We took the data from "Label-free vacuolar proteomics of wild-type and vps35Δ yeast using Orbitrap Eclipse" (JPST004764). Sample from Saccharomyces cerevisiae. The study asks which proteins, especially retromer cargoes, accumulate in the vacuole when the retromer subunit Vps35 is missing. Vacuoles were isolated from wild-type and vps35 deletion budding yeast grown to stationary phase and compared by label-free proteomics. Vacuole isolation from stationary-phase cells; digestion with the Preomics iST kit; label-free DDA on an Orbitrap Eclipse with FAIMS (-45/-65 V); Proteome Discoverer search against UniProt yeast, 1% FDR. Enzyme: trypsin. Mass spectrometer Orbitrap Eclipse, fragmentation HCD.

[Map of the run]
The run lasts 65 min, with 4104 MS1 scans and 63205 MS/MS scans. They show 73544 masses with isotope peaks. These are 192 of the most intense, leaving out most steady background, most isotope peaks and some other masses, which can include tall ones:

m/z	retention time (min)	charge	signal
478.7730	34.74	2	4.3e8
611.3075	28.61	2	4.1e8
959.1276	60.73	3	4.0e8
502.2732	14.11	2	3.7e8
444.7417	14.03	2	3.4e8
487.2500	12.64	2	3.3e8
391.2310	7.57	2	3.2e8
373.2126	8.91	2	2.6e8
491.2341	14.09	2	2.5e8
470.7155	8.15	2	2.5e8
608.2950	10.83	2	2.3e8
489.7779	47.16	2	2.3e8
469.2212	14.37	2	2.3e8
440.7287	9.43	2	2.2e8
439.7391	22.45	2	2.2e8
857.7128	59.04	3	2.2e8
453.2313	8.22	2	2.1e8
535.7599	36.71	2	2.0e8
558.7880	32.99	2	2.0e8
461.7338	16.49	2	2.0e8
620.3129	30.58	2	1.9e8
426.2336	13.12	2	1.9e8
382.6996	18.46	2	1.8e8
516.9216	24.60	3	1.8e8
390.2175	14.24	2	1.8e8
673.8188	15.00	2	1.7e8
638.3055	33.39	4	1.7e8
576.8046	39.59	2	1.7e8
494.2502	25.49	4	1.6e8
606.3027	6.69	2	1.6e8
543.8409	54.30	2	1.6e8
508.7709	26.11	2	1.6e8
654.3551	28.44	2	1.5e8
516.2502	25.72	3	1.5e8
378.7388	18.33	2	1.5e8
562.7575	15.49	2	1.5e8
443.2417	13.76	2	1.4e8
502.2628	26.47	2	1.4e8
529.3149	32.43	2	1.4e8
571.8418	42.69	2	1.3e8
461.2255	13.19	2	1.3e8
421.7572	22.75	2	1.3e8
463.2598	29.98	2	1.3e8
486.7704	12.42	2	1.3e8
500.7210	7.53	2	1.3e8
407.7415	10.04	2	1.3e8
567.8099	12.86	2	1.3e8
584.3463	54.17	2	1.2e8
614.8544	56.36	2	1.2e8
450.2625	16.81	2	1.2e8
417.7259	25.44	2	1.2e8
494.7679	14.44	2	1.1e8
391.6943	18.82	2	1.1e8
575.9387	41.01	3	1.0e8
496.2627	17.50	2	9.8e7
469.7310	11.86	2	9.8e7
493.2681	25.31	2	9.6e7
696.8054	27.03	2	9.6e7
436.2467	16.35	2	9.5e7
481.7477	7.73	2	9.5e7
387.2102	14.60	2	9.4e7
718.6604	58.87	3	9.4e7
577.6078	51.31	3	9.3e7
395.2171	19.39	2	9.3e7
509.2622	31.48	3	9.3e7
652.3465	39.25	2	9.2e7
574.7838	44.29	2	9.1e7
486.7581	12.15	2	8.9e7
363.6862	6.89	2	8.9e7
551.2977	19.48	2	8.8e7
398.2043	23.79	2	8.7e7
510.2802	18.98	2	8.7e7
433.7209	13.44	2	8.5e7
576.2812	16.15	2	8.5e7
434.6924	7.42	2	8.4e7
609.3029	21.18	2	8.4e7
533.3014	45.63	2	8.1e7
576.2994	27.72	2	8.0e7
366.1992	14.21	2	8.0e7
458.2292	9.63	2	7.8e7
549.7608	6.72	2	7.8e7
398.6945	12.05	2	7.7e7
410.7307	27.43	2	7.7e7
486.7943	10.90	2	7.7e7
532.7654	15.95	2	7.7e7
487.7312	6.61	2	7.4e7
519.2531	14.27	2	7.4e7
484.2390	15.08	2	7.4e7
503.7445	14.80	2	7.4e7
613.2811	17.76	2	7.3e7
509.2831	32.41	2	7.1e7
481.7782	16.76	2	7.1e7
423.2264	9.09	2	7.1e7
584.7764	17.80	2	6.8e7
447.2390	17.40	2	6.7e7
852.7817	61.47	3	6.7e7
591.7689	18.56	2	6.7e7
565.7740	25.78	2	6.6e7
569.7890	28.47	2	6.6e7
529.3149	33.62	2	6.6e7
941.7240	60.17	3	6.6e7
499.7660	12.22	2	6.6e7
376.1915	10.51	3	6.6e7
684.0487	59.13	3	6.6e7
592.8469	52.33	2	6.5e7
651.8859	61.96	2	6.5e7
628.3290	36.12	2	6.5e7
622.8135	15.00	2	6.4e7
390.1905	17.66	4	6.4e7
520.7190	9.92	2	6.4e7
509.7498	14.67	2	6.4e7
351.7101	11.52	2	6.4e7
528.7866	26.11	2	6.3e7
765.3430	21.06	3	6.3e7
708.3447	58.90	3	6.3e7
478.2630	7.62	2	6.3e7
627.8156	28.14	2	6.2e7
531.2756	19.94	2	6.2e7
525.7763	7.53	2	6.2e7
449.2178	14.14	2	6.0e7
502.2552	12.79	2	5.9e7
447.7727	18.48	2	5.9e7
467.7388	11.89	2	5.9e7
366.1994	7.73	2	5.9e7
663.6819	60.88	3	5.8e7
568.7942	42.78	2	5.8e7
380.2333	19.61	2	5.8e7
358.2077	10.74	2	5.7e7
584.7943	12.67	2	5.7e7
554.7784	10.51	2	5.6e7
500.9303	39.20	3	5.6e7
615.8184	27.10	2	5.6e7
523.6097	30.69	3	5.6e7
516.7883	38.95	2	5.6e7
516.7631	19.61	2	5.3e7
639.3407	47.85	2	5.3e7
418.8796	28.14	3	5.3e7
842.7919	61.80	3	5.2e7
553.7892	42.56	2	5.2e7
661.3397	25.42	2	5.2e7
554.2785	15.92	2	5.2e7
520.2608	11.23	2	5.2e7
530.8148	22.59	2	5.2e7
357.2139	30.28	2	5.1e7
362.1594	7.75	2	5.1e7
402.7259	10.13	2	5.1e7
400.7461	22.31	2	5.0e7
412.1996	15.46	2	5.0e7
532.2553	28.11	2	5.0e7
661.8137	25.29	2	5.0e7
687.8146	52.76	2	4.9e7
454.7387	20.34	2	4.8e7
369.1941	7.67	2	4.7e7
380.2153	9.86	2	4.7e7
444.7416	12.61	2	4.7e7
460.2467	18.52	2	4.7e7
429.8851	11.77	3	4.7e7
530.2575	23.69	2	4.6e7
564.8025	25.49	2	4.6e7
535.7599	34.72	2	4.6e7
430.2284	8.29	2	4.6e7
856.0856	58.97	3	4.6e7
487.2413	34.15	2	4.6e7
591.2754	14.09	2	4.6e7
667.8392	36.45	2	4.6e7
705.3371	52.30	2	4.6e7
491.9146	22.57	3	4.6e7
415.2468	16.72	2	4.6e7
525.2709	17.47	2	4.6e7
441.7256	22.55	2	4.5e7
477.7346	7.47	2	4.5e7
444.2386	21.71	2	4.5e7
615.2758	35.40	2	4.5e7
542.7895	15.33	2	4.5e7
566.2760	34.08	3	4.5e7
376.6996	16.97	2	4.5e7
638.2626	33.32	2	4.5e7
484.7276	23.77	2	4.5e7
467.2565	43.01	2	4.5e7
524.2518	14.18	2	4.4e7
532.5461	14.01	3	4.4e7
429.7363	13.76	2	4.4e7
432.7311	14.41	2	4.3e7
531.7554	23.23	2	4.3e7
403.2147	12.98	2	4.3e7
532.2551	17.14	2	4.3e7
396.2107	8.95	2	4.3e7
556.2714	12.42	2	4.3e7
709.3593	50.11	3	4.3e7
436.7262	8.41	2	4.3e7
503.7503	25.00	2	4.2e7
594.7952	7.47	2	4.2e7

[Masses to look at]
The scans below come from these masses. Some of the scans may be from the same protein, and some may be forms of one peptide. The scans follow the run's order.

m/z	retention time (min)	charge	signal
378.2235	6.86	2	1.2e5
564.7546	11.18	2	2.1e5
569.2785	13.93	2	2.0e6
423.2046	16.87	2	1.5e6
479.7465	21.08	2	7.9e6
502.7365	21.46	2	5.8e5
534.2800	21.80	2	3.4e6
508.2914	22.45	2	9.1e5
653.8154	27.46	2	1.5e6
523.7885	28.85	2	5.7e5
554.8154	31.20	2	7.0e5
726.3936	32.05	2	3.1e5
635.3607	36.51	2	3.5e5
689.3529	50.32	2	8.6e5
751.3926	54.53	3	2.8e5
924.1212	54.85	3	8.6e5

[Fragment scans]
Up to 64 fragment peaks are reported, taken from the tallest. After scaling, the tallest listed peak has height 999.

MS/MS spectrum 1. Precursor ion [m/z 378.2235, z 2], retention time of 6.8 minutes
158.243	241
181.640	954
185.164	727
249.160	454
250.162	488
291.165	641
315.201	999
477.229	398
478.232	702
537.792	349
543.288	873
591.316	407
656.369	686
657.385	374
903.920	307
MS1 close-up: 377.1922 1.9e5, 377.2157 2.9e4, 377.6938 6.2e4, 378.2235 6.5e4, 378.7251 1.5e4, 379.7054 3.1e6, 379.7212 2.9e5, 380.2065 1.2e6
Hits:
1. VLNNPAK (95%)
Source protein: Histone chaperone ASF1 (ASF1, P32447)
What each peak is:
158.243	241	unassigned
181.640	954	unassigned
185.164	727	a2
249.160	454	unassigned
250.162	488	unassigned
291.165	641	unassigned
315.201	999	y3
477.229	398	unassigned
478.232	702	unassigned
537.792	349	unassigned
543.288	873	y5
591.316	407	b6-H2O
656.369	686	y6
657.385	374	unassigned
903.920	307	unassigned

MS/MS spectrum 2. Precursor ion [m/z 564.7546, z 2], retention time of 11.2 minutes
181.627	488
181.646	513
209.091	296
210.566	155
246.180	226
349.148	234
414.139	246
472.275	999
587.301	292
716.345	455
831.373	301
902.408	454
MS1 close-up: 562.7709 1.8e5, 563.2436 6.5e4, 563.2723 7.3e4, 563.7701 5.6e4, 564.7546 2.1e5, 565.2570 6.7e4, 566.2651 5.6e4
Hits:
1. EPADEDPEVK (99%)
Source protein: Ino eighty subunit 4 (IES4, Q08561)
What each peak is:
181.627	488	unassigned
181.646	513	unassigned
209.091	296	b2-H2O
210.566	155	unassigned
246.180	226	y2
349.148	234	unassigned
414.139	246	unassigned
472.275	999	y4
587.301	292	y5
716.345	455	y6
831.373	301	y7
902.408	454	y8

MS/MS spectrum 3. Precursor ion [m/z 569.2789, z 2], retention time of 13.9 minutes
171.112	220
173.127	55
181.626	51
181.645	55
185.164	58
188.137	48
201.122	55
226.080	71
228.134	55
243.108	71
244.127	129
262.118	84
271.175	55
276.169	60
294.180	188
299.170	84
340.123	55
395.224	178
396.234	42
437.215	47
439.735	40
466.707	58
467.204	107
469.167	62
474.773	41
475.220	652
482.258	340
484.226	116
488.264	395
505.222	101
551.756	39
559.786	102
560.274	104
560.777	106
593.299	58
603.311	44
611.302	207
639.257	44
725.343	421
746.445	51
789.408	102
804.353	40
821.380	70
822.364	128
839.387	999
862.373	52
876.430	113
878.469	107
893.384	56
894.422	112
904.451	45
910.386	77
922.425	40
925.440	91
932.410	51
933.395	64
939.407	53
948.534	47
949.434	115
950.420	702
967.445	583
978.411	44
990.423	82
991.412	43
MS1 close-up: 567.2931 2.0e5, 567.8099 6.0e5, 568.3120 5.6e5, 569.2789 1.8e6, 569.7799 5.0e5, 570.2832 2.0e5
Hits:
1. GLQNNESTFK (99%)
Source protein: Kinesin-related protein SMY1 (SMY1, P32364)
What each peak is:
171.112	220	b2
173.127	55	unassigned
181.626	51	unassigned
181.645	55	unassigned
185.164	58	unassigned
188.137	48	unassigned
201.122	55	unassigned
226.080	71	unassigned
228.134	55	unassigned
243.108	71	int(QN)
244.127	129	unassigned
262.118	84	unassigned
271.175	55	a3
276.169	60	y2-H2O
294.180	188	y2
299.170	84	b3
340.123	55	unassigned
395.224	178	y3
396.234	42	unassigned
437.215	47	unassigned
439.735	40	unassigned
466.707	58	unassigned
467.204	107	unassigned
469.167	62	unassigned
474.773	41	unassigned
475.220	652	y8-H2O²⁺
482.258	340	y4
484.226	116	y8²⁺
488.264	395	unassigned
505.222	101	unassigned
551.756	39	unassigned
559.786	102	unassigned
560.274	104	parent-H2O²⁺
560.777	106	parent-H2O²⁺ iso1
593.299	58	unassigned
603.311	44	unassigned
611.302	207	y5
639.257	44	unassigned
725.343	421	y6
746.445	51	unassigned
789.408	102	unassigned
804.353	40	unassigned
821.380	70	y7-H2O
822.364	128	y7-NH3
839.387	999	y7
862.373	52	unassigned
876.430	113	unassigned
878.469	107	unassigned
893.384	56	unassigned
894.422	112	unassigned
904.451	45	unassigned
910.386	77	unassigned
922.425	40	unassigned
925.440	91	unassigned
932.410	51	unassigned
933.395	64	unassigned
939.407	53	unassigned
948.534	47	unassigned
949.434	115	y8-H2O
950.420	702	y8-NH3
967.445	583	y8
978.411	44	unassigned
990.423	82	unassigned
991.412	43	unassigned

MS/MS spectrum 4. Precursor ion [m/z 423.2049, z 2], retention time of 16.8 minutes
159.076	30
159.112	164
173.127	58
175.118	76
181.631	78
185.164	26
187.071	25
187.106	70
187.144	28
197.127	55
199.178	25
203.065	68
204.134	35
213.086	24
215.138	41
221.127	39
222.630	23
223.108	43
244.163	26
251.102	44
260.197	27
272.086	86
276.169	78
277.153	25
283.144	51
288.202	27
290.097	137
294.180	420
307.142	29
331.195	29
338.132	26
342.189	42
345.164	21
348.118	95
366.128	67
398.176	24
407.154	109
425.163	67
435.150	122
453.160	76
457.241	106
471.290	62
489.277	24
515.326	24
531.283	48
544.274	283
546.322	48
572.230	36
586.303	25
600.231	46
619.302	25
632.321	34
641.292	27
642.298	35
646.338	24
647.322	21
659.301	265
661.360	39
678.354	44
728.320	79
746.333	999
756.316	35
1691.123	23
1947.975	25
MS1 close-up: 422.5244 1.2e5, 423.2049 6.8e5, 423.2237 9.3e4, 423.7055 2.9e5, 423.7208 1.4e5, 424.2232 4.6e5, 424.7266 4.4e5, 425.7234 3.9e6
Hits:
1. VSDSYFK (99%)
Source protein: Inorganic phosphate transporter PHO86 (PHO86, P46956)
What each peak is:
159.076	30	unassigned
159.112	164	a2
173.127	58	unassigned
175.118	76	unassigned
181.631	78	unassigned
185.164	26	unassigned
187.071	25	unassigned
187.106	70	b2
187.144	28	unassigned
197.127	55	unassigned
199.178	25	unassigned
203.065	68	int(SD)
204.134	35	unassigned
213.086	24	unassigned
215.138	41	unassigned
221.127	39	unassigned
222.630	23	unassigned
223.108	43	int(SY-CO)
244.163	26	unassigned
251.102	44	int(SY)
260.197	27	unassigned
272.086	86	int(SDS-H2O)
276.169	78	y2-H2O
277.153	25	y2-NH3
283.144	51	unassigned
288.202	27	unassigned
290.097	137	int(SDS)
294.180	420	y2
307.142	29	unassigned
331.195	29	unassigned
338.132	26	unassigned
342.189	42	unassigned
345.164	21	unassigned
348.118	95	int(DSY-H2O)
366.128	67	int(DSY)
398.176	24	unassigned
407.154	109	unassigned
425.163	67	unassigned
435.150	122	unassigned
453.160	76	int(SDSY)
457.241	106	y3
471.290	62	unassigned
489.277	24	unassigned
515.326	24	unassigned
531.283	48	unassigned
544.274	283	y4
546.322	48	unassigned
572.230	36	unassigned
586.303	25	unassigned
600.231	46	unassigned
619.302	25	unassigned
632.321	34	unassigned
641.292	27	y5-H2O
642.298	35	unassigned
646.338	24	unassigned
647.322	21	unassigned
659.301	265	y5
661.360	39	unassigned
678.354	44	unassigned
728.320	79	y6-H2O
746.333	999	y6
756.316	35	unassigned
1691.123	23	unassigned
1947.975	25	unassigned

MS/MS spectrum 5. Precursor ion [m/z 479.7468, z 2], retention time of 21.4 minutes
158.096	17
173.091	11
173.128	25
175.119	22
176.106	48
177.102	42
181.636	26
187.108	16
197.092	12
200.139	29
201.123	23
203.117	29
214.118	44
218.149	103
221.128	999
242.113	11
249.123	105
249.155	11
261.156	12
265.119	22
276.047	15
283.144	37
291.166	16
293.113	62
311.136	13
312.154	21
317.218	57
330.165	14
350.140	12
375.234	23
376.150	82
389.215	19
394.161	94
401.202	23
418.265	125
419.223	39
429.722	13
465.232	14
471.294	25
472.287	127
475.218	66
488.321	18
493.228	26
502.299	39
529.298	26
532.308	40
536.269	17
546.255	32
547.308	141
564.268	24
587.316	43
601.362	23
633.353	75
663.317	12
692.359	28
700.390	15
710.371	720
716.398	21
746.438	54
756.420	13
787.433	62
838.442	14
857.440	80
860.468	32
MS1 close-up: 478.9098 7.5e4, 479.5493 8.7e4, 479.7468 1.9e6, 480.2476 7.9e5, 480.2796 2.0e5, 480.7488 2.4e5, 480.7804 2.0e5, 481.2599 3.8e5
Hits:
1. TFYETVAK (99%)
Source protein: Protoplast secreted protein 2 (PST2, Q12335)
What each peak is:
158.096	17	unassigned
173.091	11	unassigned
173.128	25	unassigned
175.119	22	unassigned
176.106	48	unassigned
177.102	42	unassigned
181.636	26	unassigned
187.108	16	unassigned
197.092	12	unassigned
200.139	29	y2-H2O
201.123	23	y2-NH3
203.117	29	unassigned
214.118	44	unassigned
218.149	103	y2
221.128	999	a2
242.113	11	unassigned
249.123	105	b2
249.155	11	unassigned
261.156	12	unassigned
265.119	22	int(YE-CO)
276.047	15	unassigned
283.144	37	int(FY-CO)
291.166	16	unassigned
293.113	62	int(YE)
311.136	13	int(FY)
312.154	21	int(ETV-H2O)
317.218	57	y3
330.165	14	int(ETV)
350.140	12	unassigned
375.234	23	unassigned
376.150	82	int(YET-H2O)
389.215	19	unassigned
394.161	94	int(YET)
401.202	23	int(ETVA)
418.265	125	y4
419.223	39	unassigned
429.722	13	unassigned
465.232	14	unassigned
471.294	25	unassigned
472.287	127	unassigned
475.218	66	unassigned
488.321	18	unassigned
493.228	26	int(YETV)
502.299	39	unassigned
529.298	26	y5-H2O
532.308	40	unassigned
536.269	17	unassigned
546.255	32	unassigned
547.308	141	y5
564.268	24	unassigned
587.316	43	unassigned
601.362	23	unassigned
633.353	75	unassigned
663.317	12	unassigned
692.359	28	y6-H2O
700.390	15	unassigned
710.371	720	y6
716.398	21	unassigned
746.438	54	unassigned
756.420	13	unassigned
787.433	62	unassigned
838.442	14	unassigned
857.440	80	y7
860.468	32	unassigned
Likely interfering peptide: VNITIGASGK (2+, m/z 480.28): 214.12 b2, 291.17 y3, 419.22 y5, 532.31 y6, 633.35 y7, 746.44 y8, 756.42 b8

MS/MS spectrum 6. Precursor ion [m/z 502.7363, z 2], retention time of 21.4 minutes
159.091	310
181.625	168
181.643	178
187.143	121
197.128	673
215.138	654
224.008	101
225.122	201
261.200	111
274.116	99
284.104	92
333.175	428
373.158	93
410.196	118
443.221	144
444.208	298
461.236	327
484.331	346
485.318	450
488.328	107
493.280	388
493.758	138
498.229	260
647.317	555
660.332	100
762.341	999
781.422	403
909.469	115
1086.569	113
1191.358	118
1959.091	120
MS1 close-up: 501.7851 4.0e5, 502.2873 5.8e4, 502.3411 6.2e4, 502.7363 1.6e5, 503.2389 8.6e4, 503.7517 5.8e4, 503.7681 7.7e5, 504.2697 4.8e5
Hits:
1. EIDWQGEK (99%)
Source protein: Bypass of stop codon protein 6 (BSC6, Q08280)
What each peak is:
159.091	310	imm(W)
181.625	168	unassigned
181.643	178	unassigned
187.143	121	unassigned
197.128	673	unassigned
215.138	654	a2
224.008	101	unassigned
225.122	201	b2-H2O
261.200	111	unassigned
274.116	99	unassigned
284.104	92	unassigned
333.175	428	y3
373.158	93	y6-NH3²⁺
410.196	118	unassigned
443.221	144	y4-H2O
444.208	298	y4-NH3
461.236	327	y4
484.331	346	unassigned
485.318	450	unassigned
488.328	107	unassigned
493.280	388	unassigned
493.758	138	unassigned
498.229	260	unassigned
647.317	555	y5
660.332	100	unassigned
762.341	999	y6
781.422	403	unassigned
909.469	115	unassigned
1086.569	113	unassigned
1191.358	118	unassigned
1959.091	120	unassigned

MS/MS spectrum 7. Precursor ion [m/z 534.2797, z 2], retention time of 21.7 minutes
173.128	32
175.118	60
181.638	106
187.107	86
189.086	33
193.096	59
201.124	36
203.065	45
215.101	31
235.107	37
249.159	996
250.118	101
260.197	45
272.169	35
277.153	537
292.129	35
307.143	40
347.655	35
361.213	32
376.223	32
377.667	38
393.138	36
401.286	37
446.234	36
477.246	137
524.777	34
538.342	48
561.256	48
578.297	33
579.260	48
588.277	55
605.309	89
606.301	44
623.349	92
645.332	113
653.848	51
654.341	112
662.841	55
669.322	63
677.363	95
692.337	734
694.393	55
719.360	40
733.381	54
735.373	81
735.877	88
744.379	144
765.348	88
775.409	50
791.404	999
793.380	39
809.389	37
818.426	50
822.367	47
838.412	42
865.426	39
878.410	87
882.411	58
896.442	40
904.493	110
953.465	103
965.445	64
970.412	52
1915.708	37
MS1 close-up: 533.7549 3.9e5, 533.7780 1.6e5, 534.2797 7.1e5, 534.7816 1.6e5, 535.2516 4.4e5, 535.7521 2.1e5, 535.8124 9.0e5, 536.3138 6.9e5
Hits:
1. YLVSQGC[+57.0215]IK (99%)
Source protein: Importin subunit alpha (SRP1, Q02821)
What each peak is:
173.128	32	unassigned
175.118	60	unassigned
181.638	106	unassigned
187.107	86	int(VS)
189.086	33	unassigned
193.096	59	unassigned
201.124	36	unassigned
203.065	45	unassigned
215.101	31	unassigned
235.107	37	unassigned
249.159	996	a2
250.118	101	unassigned
260.197	45	y2
272.169	35	unassigned
277.153	537	b2
292.129	35	unassigned
307.143	40	unassigned
347.655	35	unassigned
361.213	32	unassigned
376.223	32	b3
377.667	38	unassigned
393.138	36	unassigned
401.286	37	unassigned
446.234	36	unassigned
477.246	137	y4
524.777	34	unassigned
538.342	48	unassigned
561.256	48	unassigned
578.297	33	unassigned
579.260	48	unassigned
588.277	55	y5-NH3
605.309	89	y5
606.301	44	unassigned
623.349	92	unassigned
645.332	113	unassigned
653.848	51	unassigned
654.341	112	unassigned
662.841	55	unassigned
669.322	63	unassigned
677.363	95	unassigned
692.337	734	y6
694.393	55	unassigned
719.360	40	unassigned
733.381	54	unassigned
735.373	81	unassigned
735.877	88	unassigned
744.379	144	unassigned
765.348	88	unassigned
775.409	50	unassigned
791.404	999	y7
793.380	39	unassigned
809.389	37	unassigned
818.426	50	unassigned
822.367	47	unassigned
838.412	42	unassigned
865.426	39	unassigned
878.410	87	unassigned
882.411	58	unassigned
896.442	40	unassigned
904.493	110	y8
953.465	103	unassigned
965.445	64	unassigned
970.412	52	unassigned
1915.708	37	unassigned

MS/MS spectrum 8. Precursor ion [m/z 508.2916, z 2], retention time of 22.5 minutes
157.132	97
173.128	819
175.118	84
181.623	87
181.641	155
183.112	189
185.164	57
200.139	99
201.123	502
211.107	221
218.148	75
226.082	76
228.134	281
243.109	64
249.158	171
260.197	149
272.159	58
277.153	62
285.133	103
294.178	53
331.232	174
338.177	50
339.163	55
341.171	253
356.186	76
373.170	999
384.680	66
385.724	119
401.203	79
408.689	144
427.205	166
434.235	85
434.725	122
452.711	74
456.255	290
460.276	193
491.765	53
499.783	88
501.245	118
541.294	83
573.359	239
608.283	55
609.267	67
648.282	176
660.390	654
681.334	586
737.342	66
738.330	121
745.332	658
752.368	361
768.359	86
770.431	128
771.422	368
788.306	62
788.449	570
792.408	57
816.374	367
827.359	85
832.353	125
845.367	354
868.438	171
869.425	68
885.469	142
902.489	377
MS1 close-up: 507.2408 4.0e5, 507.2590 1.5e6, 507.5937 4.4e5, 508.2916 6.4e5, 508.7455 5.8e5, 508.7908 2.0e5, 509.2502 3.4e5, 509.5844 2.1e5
Hits:
1. LNQSIEALK (99%)
Source protein: Kinesin-related protein SMY1 (SMY1, P32364)
What each peak is:
157.132	97	unassigned
173.128	819	unassigned
175.118	84	unassigned
181.623	87	unassigned
181.641	155	unassigned
183.112	189	unassigned
185.164	57	unassigned
200.139	99	a2
201.123	502	unassigned
211.107	221	b2-NH3
218.148	75	unassigned
226.082	76	unassigned
228.134	281	b2
243.109	64	unassigned
249.158	171	unassigned
260.197	149	y2
272.159	58	unassigned
277.153	62	unassigned
285.133	103	unassigned
294.178	53	unassigned
331.232	174	y3
338.177	50	b3-H2O
339.163	55	b3-NH3
341.171	253	unassigned
356.186	76	unassigned
373.170	999	unassigned
384.680	66	unassigned
385.724	119	y7-H2O²⁺
401.203	79	int(SIEA)
408.689	144	unassigned
427.205	166	unassigned
434.235	85	unassigned
434.725	122	unassigned
452.711	74	unassigned
456.255	290	unassigned
460.276	193	y4
491.765	53	unassigned
499.783	88	parent-NH3²⁺
501.245	118	unassigned
541.294	83	unassigned
573.359	239	y5
608.283	55	unassigned
609.267	67	unassigned
648.282	176	unassigned
660.390	654	y6
681.334	586	unassigned
737.342	66	unassigned
738.330	121	unassigned
745.332	658	unassigned
752.368	361	unassigned
768.359	86	unassigned
770.431	128	y7-H2O
771.422	368	y7-NH3
788.306	62	unassigned
788.449	570	y7
792.408	57	unassigned
816.374	367	unassigned
827.359	85	unassigned
832.353	125	unassigned
845.367	354	unassigned
868.438	171	unassigned
869.425	68	unassigned
885.469	142	y8-NH3
902.489	377	y8

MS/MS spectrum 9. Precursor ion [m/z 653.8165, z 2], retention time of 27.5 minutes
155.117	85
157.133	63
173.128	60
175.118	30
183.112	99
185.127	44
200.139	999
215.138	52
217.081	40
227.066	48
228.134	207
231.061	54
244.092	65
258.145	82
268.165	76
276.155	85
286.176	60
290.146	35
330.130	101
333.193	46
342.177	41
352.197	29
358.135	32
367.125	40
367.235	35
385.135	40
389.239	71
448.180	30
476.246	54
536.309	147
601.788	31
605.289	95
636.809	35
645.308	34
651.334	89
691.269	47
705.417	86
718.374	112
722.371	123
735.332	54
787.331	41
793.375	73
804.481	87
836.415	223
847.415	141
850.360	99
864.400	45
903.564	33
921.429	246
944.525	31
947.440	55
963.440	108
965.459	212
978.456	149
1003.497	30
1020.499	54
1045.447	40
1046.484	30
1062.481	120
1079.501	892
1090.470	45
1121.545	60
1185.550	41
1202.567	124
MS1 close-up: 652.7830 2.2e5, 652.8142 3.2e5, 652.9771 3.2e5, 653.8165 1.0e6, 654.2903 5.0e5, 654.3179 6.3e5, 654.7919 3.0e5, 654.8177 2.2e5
Hits:
1. NINENADFIEK (99%)
Source protein: Importin subunit alpha (SRP1, Q02821)
What each peak is:
155.117	85	unassigned
157.133	63	unassigned
173.128	60	unassigned
175.118	30	unassigned
183.112	99	unassigned
185.127	44	unassigned
200.139	999	a2
215.138	52	unassigned
217.081	40	unassigned
227.066	48	unassigned
228.134	207	b2
231.061	54	unassigned
244.092	65	int(NE)
258.145	82	y2-H2O
268.165	76	unassigned
276.155	85	y2
286.176	60	unassigned
290.146	35	unassigned
330.130	101	unassigned
333.193	46	unassigned
342.177	41	b3
352.197	29	unassigned
358.135	32	int(NEN)
367.125	40	unassigned
367.235	35	unassigned
385.135	40	unassigned
389.239	71	y3
448.180	30	int(NADF)
476.246	54	unassigned
536.309	147	y4
601.788	31	unassigned
605.289	95	unassigned
636.809	35	unassigned
645.308	34	parent-NH3²⁺
651.334	89	y5
691.269	47	unassigned
705.417	86	unassigned
718.374	112	unassigned
722.371	123	y6
735.332	54	unassigned
787.331	41	unassigned
793.375	73	unassigned
804.481	87	unassigned
836.415	223	y7
847.415	141	unassigned
850.360	99	unassigned
864.400	45	unassigned
903.564	33	unassigned
921.429	246	unassigned
944.525	31	unassigned
947.440	55	y8-H2O
963.440	108	unassigned
965.459	212	y8
978.456	149	unassigned
1003.497	30	unassigned
1020.499	54	unassigned
1045.447	40	unassigned
1046.484	30	unassigned
1062.481	120	y9-NH3
1079.501	892	y9
1090.470	45	unassigned
1121.545	60	unassigned
1185.550	41	unassigned
1202.567	124	unassigned

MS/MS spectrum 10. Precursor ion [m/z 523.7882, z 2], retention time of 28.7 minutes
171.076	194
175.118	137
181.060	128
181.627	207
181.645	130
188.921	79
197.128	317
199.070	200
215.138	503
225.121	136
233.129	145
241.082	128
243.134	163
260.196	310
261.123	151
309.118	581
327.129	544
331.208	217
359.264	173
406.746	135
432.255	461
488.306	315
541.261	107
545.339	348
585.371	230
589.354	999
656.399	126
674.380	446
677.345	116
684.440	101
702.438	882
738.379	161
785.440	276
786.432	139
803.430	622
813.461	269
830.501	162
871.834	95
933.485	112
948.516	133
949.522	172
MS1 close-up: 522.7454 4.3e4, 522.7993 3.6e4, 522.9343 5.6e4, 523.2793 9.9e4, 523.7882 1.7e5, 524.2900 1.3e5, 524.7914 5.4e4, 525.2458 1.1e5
Hits:
1. ESQLTEVLK (99%)
Source protein: Kinesin-related protein SMY1 (SMY1, P32364)
What each peak is:
171.076	194	unassigned
175.118	137	unassigned
181.060	128	unassigned
181.627	207	unassigned
181.645	130	unassigned
188.921	79	unassigned
197.128	317	unassigned
199.070	200	b2-H2O
215.138	503	unassigned
225.121	136	unassigned
233.129	145	unassigned
241.082	128	unassigned
243.134	163	unassigned
260.196	310	y2
261.123	151	unassigned
309.118	581	unassigned
327.129	544	b3-H2O
331.208	217	unassigned
359.264	173	y3
406.746	135	y7-H2O²⁺
432.255	461	unassigned
488.306	315	y4
541.261	107	b5-H2O
545.339	348	unassigned
585.371	230	unassigned
589.354	999	y5
656.399	126	unassigned
674.380	446	unassigned
677.345	116	unassigned
684.440	101	unassigned
702.438	882	y6
738.379	161	unassigned
785.440	276	unassigned
786.432	139	unassigned
803.430	622	unassigned
813.461	269	y7-NH3
830.501	162	y7
871.834	95	unassigned
933.485	112	unassigned
948.516	133	unassigned
949.522	172	unassigned

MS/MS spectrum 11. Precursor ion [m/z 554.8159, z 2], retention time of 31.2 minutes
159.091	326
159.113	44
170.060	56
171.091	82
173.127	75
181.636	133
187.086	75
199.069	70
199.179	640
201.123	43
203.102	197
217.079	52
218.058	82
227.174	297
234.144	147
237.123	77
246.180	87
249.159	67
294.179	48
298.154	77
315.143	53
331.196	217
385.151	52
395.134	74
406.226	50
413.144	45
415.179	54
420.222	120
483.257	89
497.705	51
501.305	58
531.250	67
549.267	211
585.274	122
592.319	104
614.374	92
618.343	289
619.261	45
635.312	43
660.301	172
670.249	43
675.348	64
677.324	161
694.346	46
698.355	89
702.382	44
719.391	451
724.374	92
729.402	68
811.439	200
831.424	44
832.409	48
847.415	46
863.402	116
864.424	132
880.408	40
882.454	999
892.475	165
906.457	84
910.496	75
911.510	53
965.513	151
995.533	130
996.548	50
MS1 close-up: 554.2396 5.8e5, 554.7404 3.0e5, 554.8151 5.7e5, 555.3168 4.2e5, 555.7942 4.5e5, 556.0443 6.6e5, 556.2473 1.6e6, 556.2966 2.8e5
Hits:
1. LLYTGSVEVK (99%)
Source protein: Importin subunit alpha (SRP1, Q02821)
What each peak is:
159.091	326	unassigned
159.113	44	unassigned
170.060	56	unassigned
171.091	82	unassigned
173.127	75	unassigned
181.636	133	unassigned
187.086	75	unassigned
199.069	70	unassigned
199.179	640	a2
201.123	43	unassigned
203.102	197	unassigned
217.079	52	unassigned
218.058	82	unassigned
227.174	297	b2
234.144	147	unassigned
237.123	77	unassigned
246.180	87	y2
249.159	67	unassigned
294.179	48	unassigned
298.154	77	unassigned
315.143	53	unassigned
331.196	217	unassigned
385.151	52	unassigned
395.134	74	unassigned
406.226	50	unassigned
413.144	45	unassigned
415.179	54	unassigned
420.222	120	unassigned
483.257	89	unassigned
497.705	51	unassigned
501.305	58	unassigned
531.250	67	unassigned
549.267	211	unassigned
585.274	122	unassigned
592.319	104	unassigned
614.374	92	unassigned
618.343	289	y6
619.261	45	unassigned
635.312	43	unassigned
660.301	172	unassigned
670.249	43	unassigned
675.348	64	unassigned
677.324	161	unassigned
694.346	46	unassigned
698.355	89	unassigned
702.382	44	unassigned
719.391	451	y7
724.374	92	unassigned
729.402	68	unassigned
811.439	200	unassigned
831.424	44	unassigned
832.409	48	unassigned
847.415	46	unassigned
863.402	116	unassigned
864.424	132	unassigned
880.408	40	unassigned
882.454	999	y8
892.475	165	unassigned
906.457	84	unassigned
910.496	75	unassigned
911.510	53	unassigned
965.513	151	unassigned
995.533	130	y9
996.548	50	unassigned

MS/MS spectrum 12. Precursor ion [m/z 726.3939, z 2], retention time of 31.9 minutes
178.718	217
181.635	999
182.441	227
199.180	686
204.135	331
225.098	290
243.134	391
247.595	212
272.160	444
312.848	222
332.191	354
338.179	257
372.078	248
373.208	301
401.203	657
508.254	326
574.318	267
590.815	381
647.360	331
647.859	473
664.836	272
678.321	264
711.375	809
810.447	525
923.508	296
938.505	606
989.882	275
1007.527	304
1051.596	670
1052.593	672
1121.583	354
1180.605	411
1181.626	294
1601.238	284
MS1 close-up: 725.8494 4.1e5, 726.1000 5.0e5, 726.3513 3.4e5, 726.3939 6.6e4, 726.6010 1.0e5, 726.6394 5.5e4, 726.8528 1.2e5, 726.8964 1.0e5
Hits:
1. SALELQVHEIQGK (99%)
Source protein: Protoplast secreted protein 2 (PST2, Q12335)
What each peak is:
178.718	217	unassigned
181.635	999	unassigned
182.441	227	unassigned
199.180	686	unassigned
204.135	331	y2
225.098	290	unassigned
243.134	391	int(LE)
247.595	212	unassigned
272.160	444	b3
312.848	222	unassigned
332.191	354	y3
338.179	257	unassigned
372.078	248	unassigned
373.208	301	a4
401.203	657	b4
508.254	326	int(HEIQ)
574.318	267	y5
590.815	381	y10²⁺
647.360	331	y11²⁺
647.859	473	y11²⁺ iso1
664.836	272	unassigned
678.321	264	unassigned
711.375	809	y6
810.447	525	y7
923.508	296	unassigned
938.505	606	y8
989.882	275	unassigned
1007.527	304	b9
1051.596	670	y9
1052.593	672	y9 iso1
1121.583	354	unassigned
1180.605	411	unassigned
1181.626	294	unassigned
1601.238	284	unassigned

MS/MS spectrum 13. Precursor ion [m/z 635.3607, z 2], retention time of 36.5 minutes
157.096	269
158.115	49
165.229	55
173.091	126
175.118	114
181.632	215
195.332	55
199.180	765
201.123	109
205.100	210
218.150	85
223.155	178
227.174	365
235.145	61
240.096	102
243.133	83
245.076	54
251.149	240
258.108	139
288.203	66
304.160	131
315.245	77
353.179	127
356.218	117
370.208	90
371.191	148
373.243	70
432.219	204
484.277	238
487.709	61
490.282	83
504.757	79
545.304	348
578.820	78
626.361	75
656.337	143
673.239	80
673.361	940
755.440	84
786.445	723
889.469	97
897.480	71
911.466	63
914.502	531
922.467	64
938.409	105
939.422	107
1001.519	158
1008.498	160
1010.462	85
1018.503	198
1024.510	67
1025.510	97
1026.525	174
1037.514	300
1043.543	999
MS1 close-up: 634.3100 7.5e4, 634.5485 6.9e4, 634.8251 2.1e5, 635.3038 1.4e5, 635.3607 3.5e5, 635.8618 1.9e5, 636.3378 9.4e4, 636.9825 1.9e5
Hits:
1. LLEQIQLQER (99%)
Source protein: Kinesin-related protein SMY1 (SMY1, P32364)
What each peak is:
157.096	269	unassigned
158.115	49	unassigned
165.229	55	unassigned
173.091	126	unassigned
175.118	114	y1
181.632	215	unassigned
195.332	55	unassigned
199.180	765	a2
201.123	109	unassigned
205.100	210	unassigned
218.150	85	unassigned
223.155	178	unassigned
227.174	365	b2
235.145	61	unassigned
240.096	102	int(EQ-H2O)
243.133	83	int(LE)
245.076	54	unassigned
251.149	240	unassigned
258.108	139	int(EQ)
288.203	66	unassigned
304.160	131	y2
315.245	77	unassigned
353.179	127	int(LEQ-H2O)
356.218	117	b3
370.208	90	int(QIQ)
371.191	148	int(LEQ)
373.243	70	unassigned
432.219	204	y3
484.277	238	b4
487.709	61	unassigned
490.282	83	unassigned
504.757	79	unassigned
545.304	348	y4
578.820	78	y9²⁺
626.361	75	parent-H2O²⁺
656.337	143	y5-NH3
673.239	80	unassigned
673.361	940	y5
755.440	84	unassigned
786.445	723	y6
889.469	97	unassigned
897.480	71	y7-NH3
911.466	63	unassigned
914.502	531	y7
922.467	64	unassigned
938.409	105	unassigned
939.422	107	unassigned
1001.519	158	unassigned
1008.498	160	unassigned
1010.462	85	unassigned
1018.503	198	unassigned
1024.510	67	unassigned
1025.510	97	unassigned
1026.525	174	y8-NH3
1037.514	300	unassigned
1043.543	999	y8

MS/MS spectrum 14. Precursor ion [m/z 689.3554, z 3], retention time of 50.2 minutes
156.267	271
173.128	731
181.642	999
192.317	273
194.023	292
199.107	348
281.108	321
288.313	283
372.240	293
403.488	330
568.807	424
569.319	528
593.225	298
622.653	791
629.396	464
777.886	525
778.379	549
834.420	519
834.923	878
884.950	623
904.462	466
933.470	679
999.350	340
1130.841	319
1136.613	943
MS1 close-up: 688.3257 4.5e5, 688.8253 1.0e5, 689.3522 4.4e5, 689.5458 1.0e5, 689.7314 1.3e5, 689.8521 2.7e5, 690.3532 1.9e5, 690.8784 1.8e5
Hits:
1. SLPTLDSSEPC[+57.0215]HIEVILR (90%)
Source protein: Kinesin-related protein SMY1 (SMY1, P32364)
What each peak is:
156.267	271	unassigned
173.128	731	a2
181.642	999	unassigned
192.317	273	unassigned
194.023	292	unassigned
199.107	348	unassigned
281.108	321	unassigned
288.313	283	unassigned
372.240	293	unassigned
403.488	330	unassigned
568.807	424	y9²⁺
569.319	528	unassigned
593.225	298	unassigned
622.653	791	y16³⁺
629.396	464	y5
777.886	525	y13²⁺
778.379	549	unassigned
834.420	519	y14²⁺
834.923	878	y14²⁺ iso1
884.950	623	y15²⁺
904.462	466	unassigned
933.470	679	y16²⁺
999.350	340	unassigned
1130.841	319	unassigned
1136.613	943	y9

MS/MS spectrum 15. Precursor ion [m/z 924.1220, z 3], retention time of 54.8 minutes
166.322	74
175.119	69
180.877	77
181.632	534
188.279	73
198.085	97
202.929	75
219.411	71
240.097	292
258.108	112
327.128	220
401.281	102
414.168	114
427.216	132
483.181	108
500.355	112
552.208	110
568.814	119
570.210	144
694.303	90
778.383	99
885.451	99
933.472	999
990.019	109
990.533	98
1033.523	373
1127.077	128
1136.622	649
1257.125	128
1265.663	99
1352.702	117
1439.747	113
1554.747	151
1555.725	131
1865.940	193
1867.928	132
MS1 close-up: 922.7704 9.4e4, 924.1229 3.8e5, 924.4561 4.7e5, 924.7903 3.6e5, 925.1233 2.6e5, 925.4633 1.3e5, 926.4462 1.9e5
Against scan 14, this peptide measures about 704.30 Da heavier. Shared peaks include that scan's y9, y9²⁺ and y16²⁺.
Hits:
1. EQSSSSVSLPTLDSSEPC[+57.0215]HIEVILR (99%)
Source protein: Kinesin-related protein SMY1 (SMY1, P32364)
What each peak is:
166.322	74	unassigned
175.119	69	y1
180.877	77	unassigned
181.632	534	unassigned
188.279	73	unassigned
198.085	97	unassigned
202.929	75	unassigned
219.411	71	unassigned
240.097	292	b2-H2O
258.108	112	b2
327.128	220	b3-H2O
401.281	102	y3
414.168	114	b4-H2O
427.216	132	int(PTLD)
483.181	108	unassigned
500.355	112	y4
552.208	110	unassigned
568.814	119	y9²⁺
570.210	144	unassigned
694.303	90	unassigned
778.383	99	unassigned
885.451	99	unassigned
933.472	999	y16²⁺
990.019	109	y17²⁺
990.533	98	unassigned
1033.523	373	y18²⁺
1127.077	128	unassigned
1136.622	649	y9
1257.125	128	y23²⁺
1265.663	99	y10
1352.702	117	y11
1439.747	113	y12
1554.747	151	y13
1555.725	131	unassigned
1865.940	193	y16
1867.928	132	unassigned

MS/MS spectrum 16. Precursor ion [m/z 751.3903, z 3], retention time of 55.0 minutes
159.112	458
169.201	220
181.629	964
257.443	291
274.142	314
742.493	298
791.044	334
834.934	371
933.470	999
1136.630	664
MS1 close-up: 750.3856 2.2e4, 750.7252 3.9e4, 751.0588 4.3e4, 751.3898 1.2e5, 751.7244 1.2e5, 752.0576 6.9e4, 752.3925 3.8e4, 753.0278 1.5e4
Hits:
1. SVSLPTLDSSEPC[+57.0215]HIEVILR (60%)
2. another sequence or form (40%)
Source protein: Kinesin-related protein SMY1 (SMY1, P32364), if the peptide is right
What each peak is:
159.112	458	a2
169.201	220	unassigned
181.629	964	unassigned
257.443	291	unassigned
274.142	314	b3
742.493	298	y6
791.044	334	unassigned
834.934	371	unassigned
933.470	999	y16²⁺
1136.630	664	y9

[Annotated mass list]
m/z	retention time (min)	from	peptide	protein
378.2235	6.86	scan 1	VLNNPAK	ASF1
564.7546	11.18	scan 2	EPADEDPEVK	IES4
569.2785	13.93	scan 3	GLQNNESTFK	SMY1
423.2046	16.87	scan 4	VSDSYFK	PHO86
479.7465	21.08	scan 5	TFYETVAK	PST2
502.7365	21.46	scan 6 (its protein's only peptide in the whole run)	EIDWQGEK	BSC6 (rests on one peptide)
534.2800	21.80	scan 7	YLVSQGC[+57.0215]IK	SRP1
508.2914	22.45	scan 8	LNQSIEALK	SMY1
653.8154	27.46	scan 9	NINENADFIEK	SRP1
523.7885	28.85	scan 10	ESQLTEVLK	SMY1
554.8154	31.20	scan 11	LLYTGSVEVK	SRP1
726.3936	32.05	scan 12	SALELQVHEIQGK	PST2
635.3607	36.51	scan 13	LLEQIQLQER	SMY1
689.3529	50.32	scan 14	SLPTLDSSEPC[+57.0215]HIEVILR	SMY1
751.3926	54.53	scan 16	SVSLPTLDSSEPC[+57.0215]HIEVILR (uncertain)	SMY1, if the peptide is right
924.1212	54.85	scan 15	EQSSSSVSLPTLDSSEPC[+57.0215]HIEVILR	SMY1

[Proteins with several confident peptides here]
- Scans 3, 8, 10, 13, 14 and 15: 6 peptides of Kinesin-related protein SMY1 (SMY1, P32364). These scans cover residues 9-33, 39-48, 285-293, 320-328 and 512-521 of its 656 residues. Scan 16 may belong here too.
- Scans 5 and 12: 2 peptides of Protoplast secreted protein 2 (PST2, Q12335). These scans cover residues 177-197 of its 198 residues.
- Scans 7, 9 and 11: 3 peptides of Importin subunit alpha (SRP1, Q02821). These scans cover residues 181-190, 423-431 and 469-479 of its 542 residues.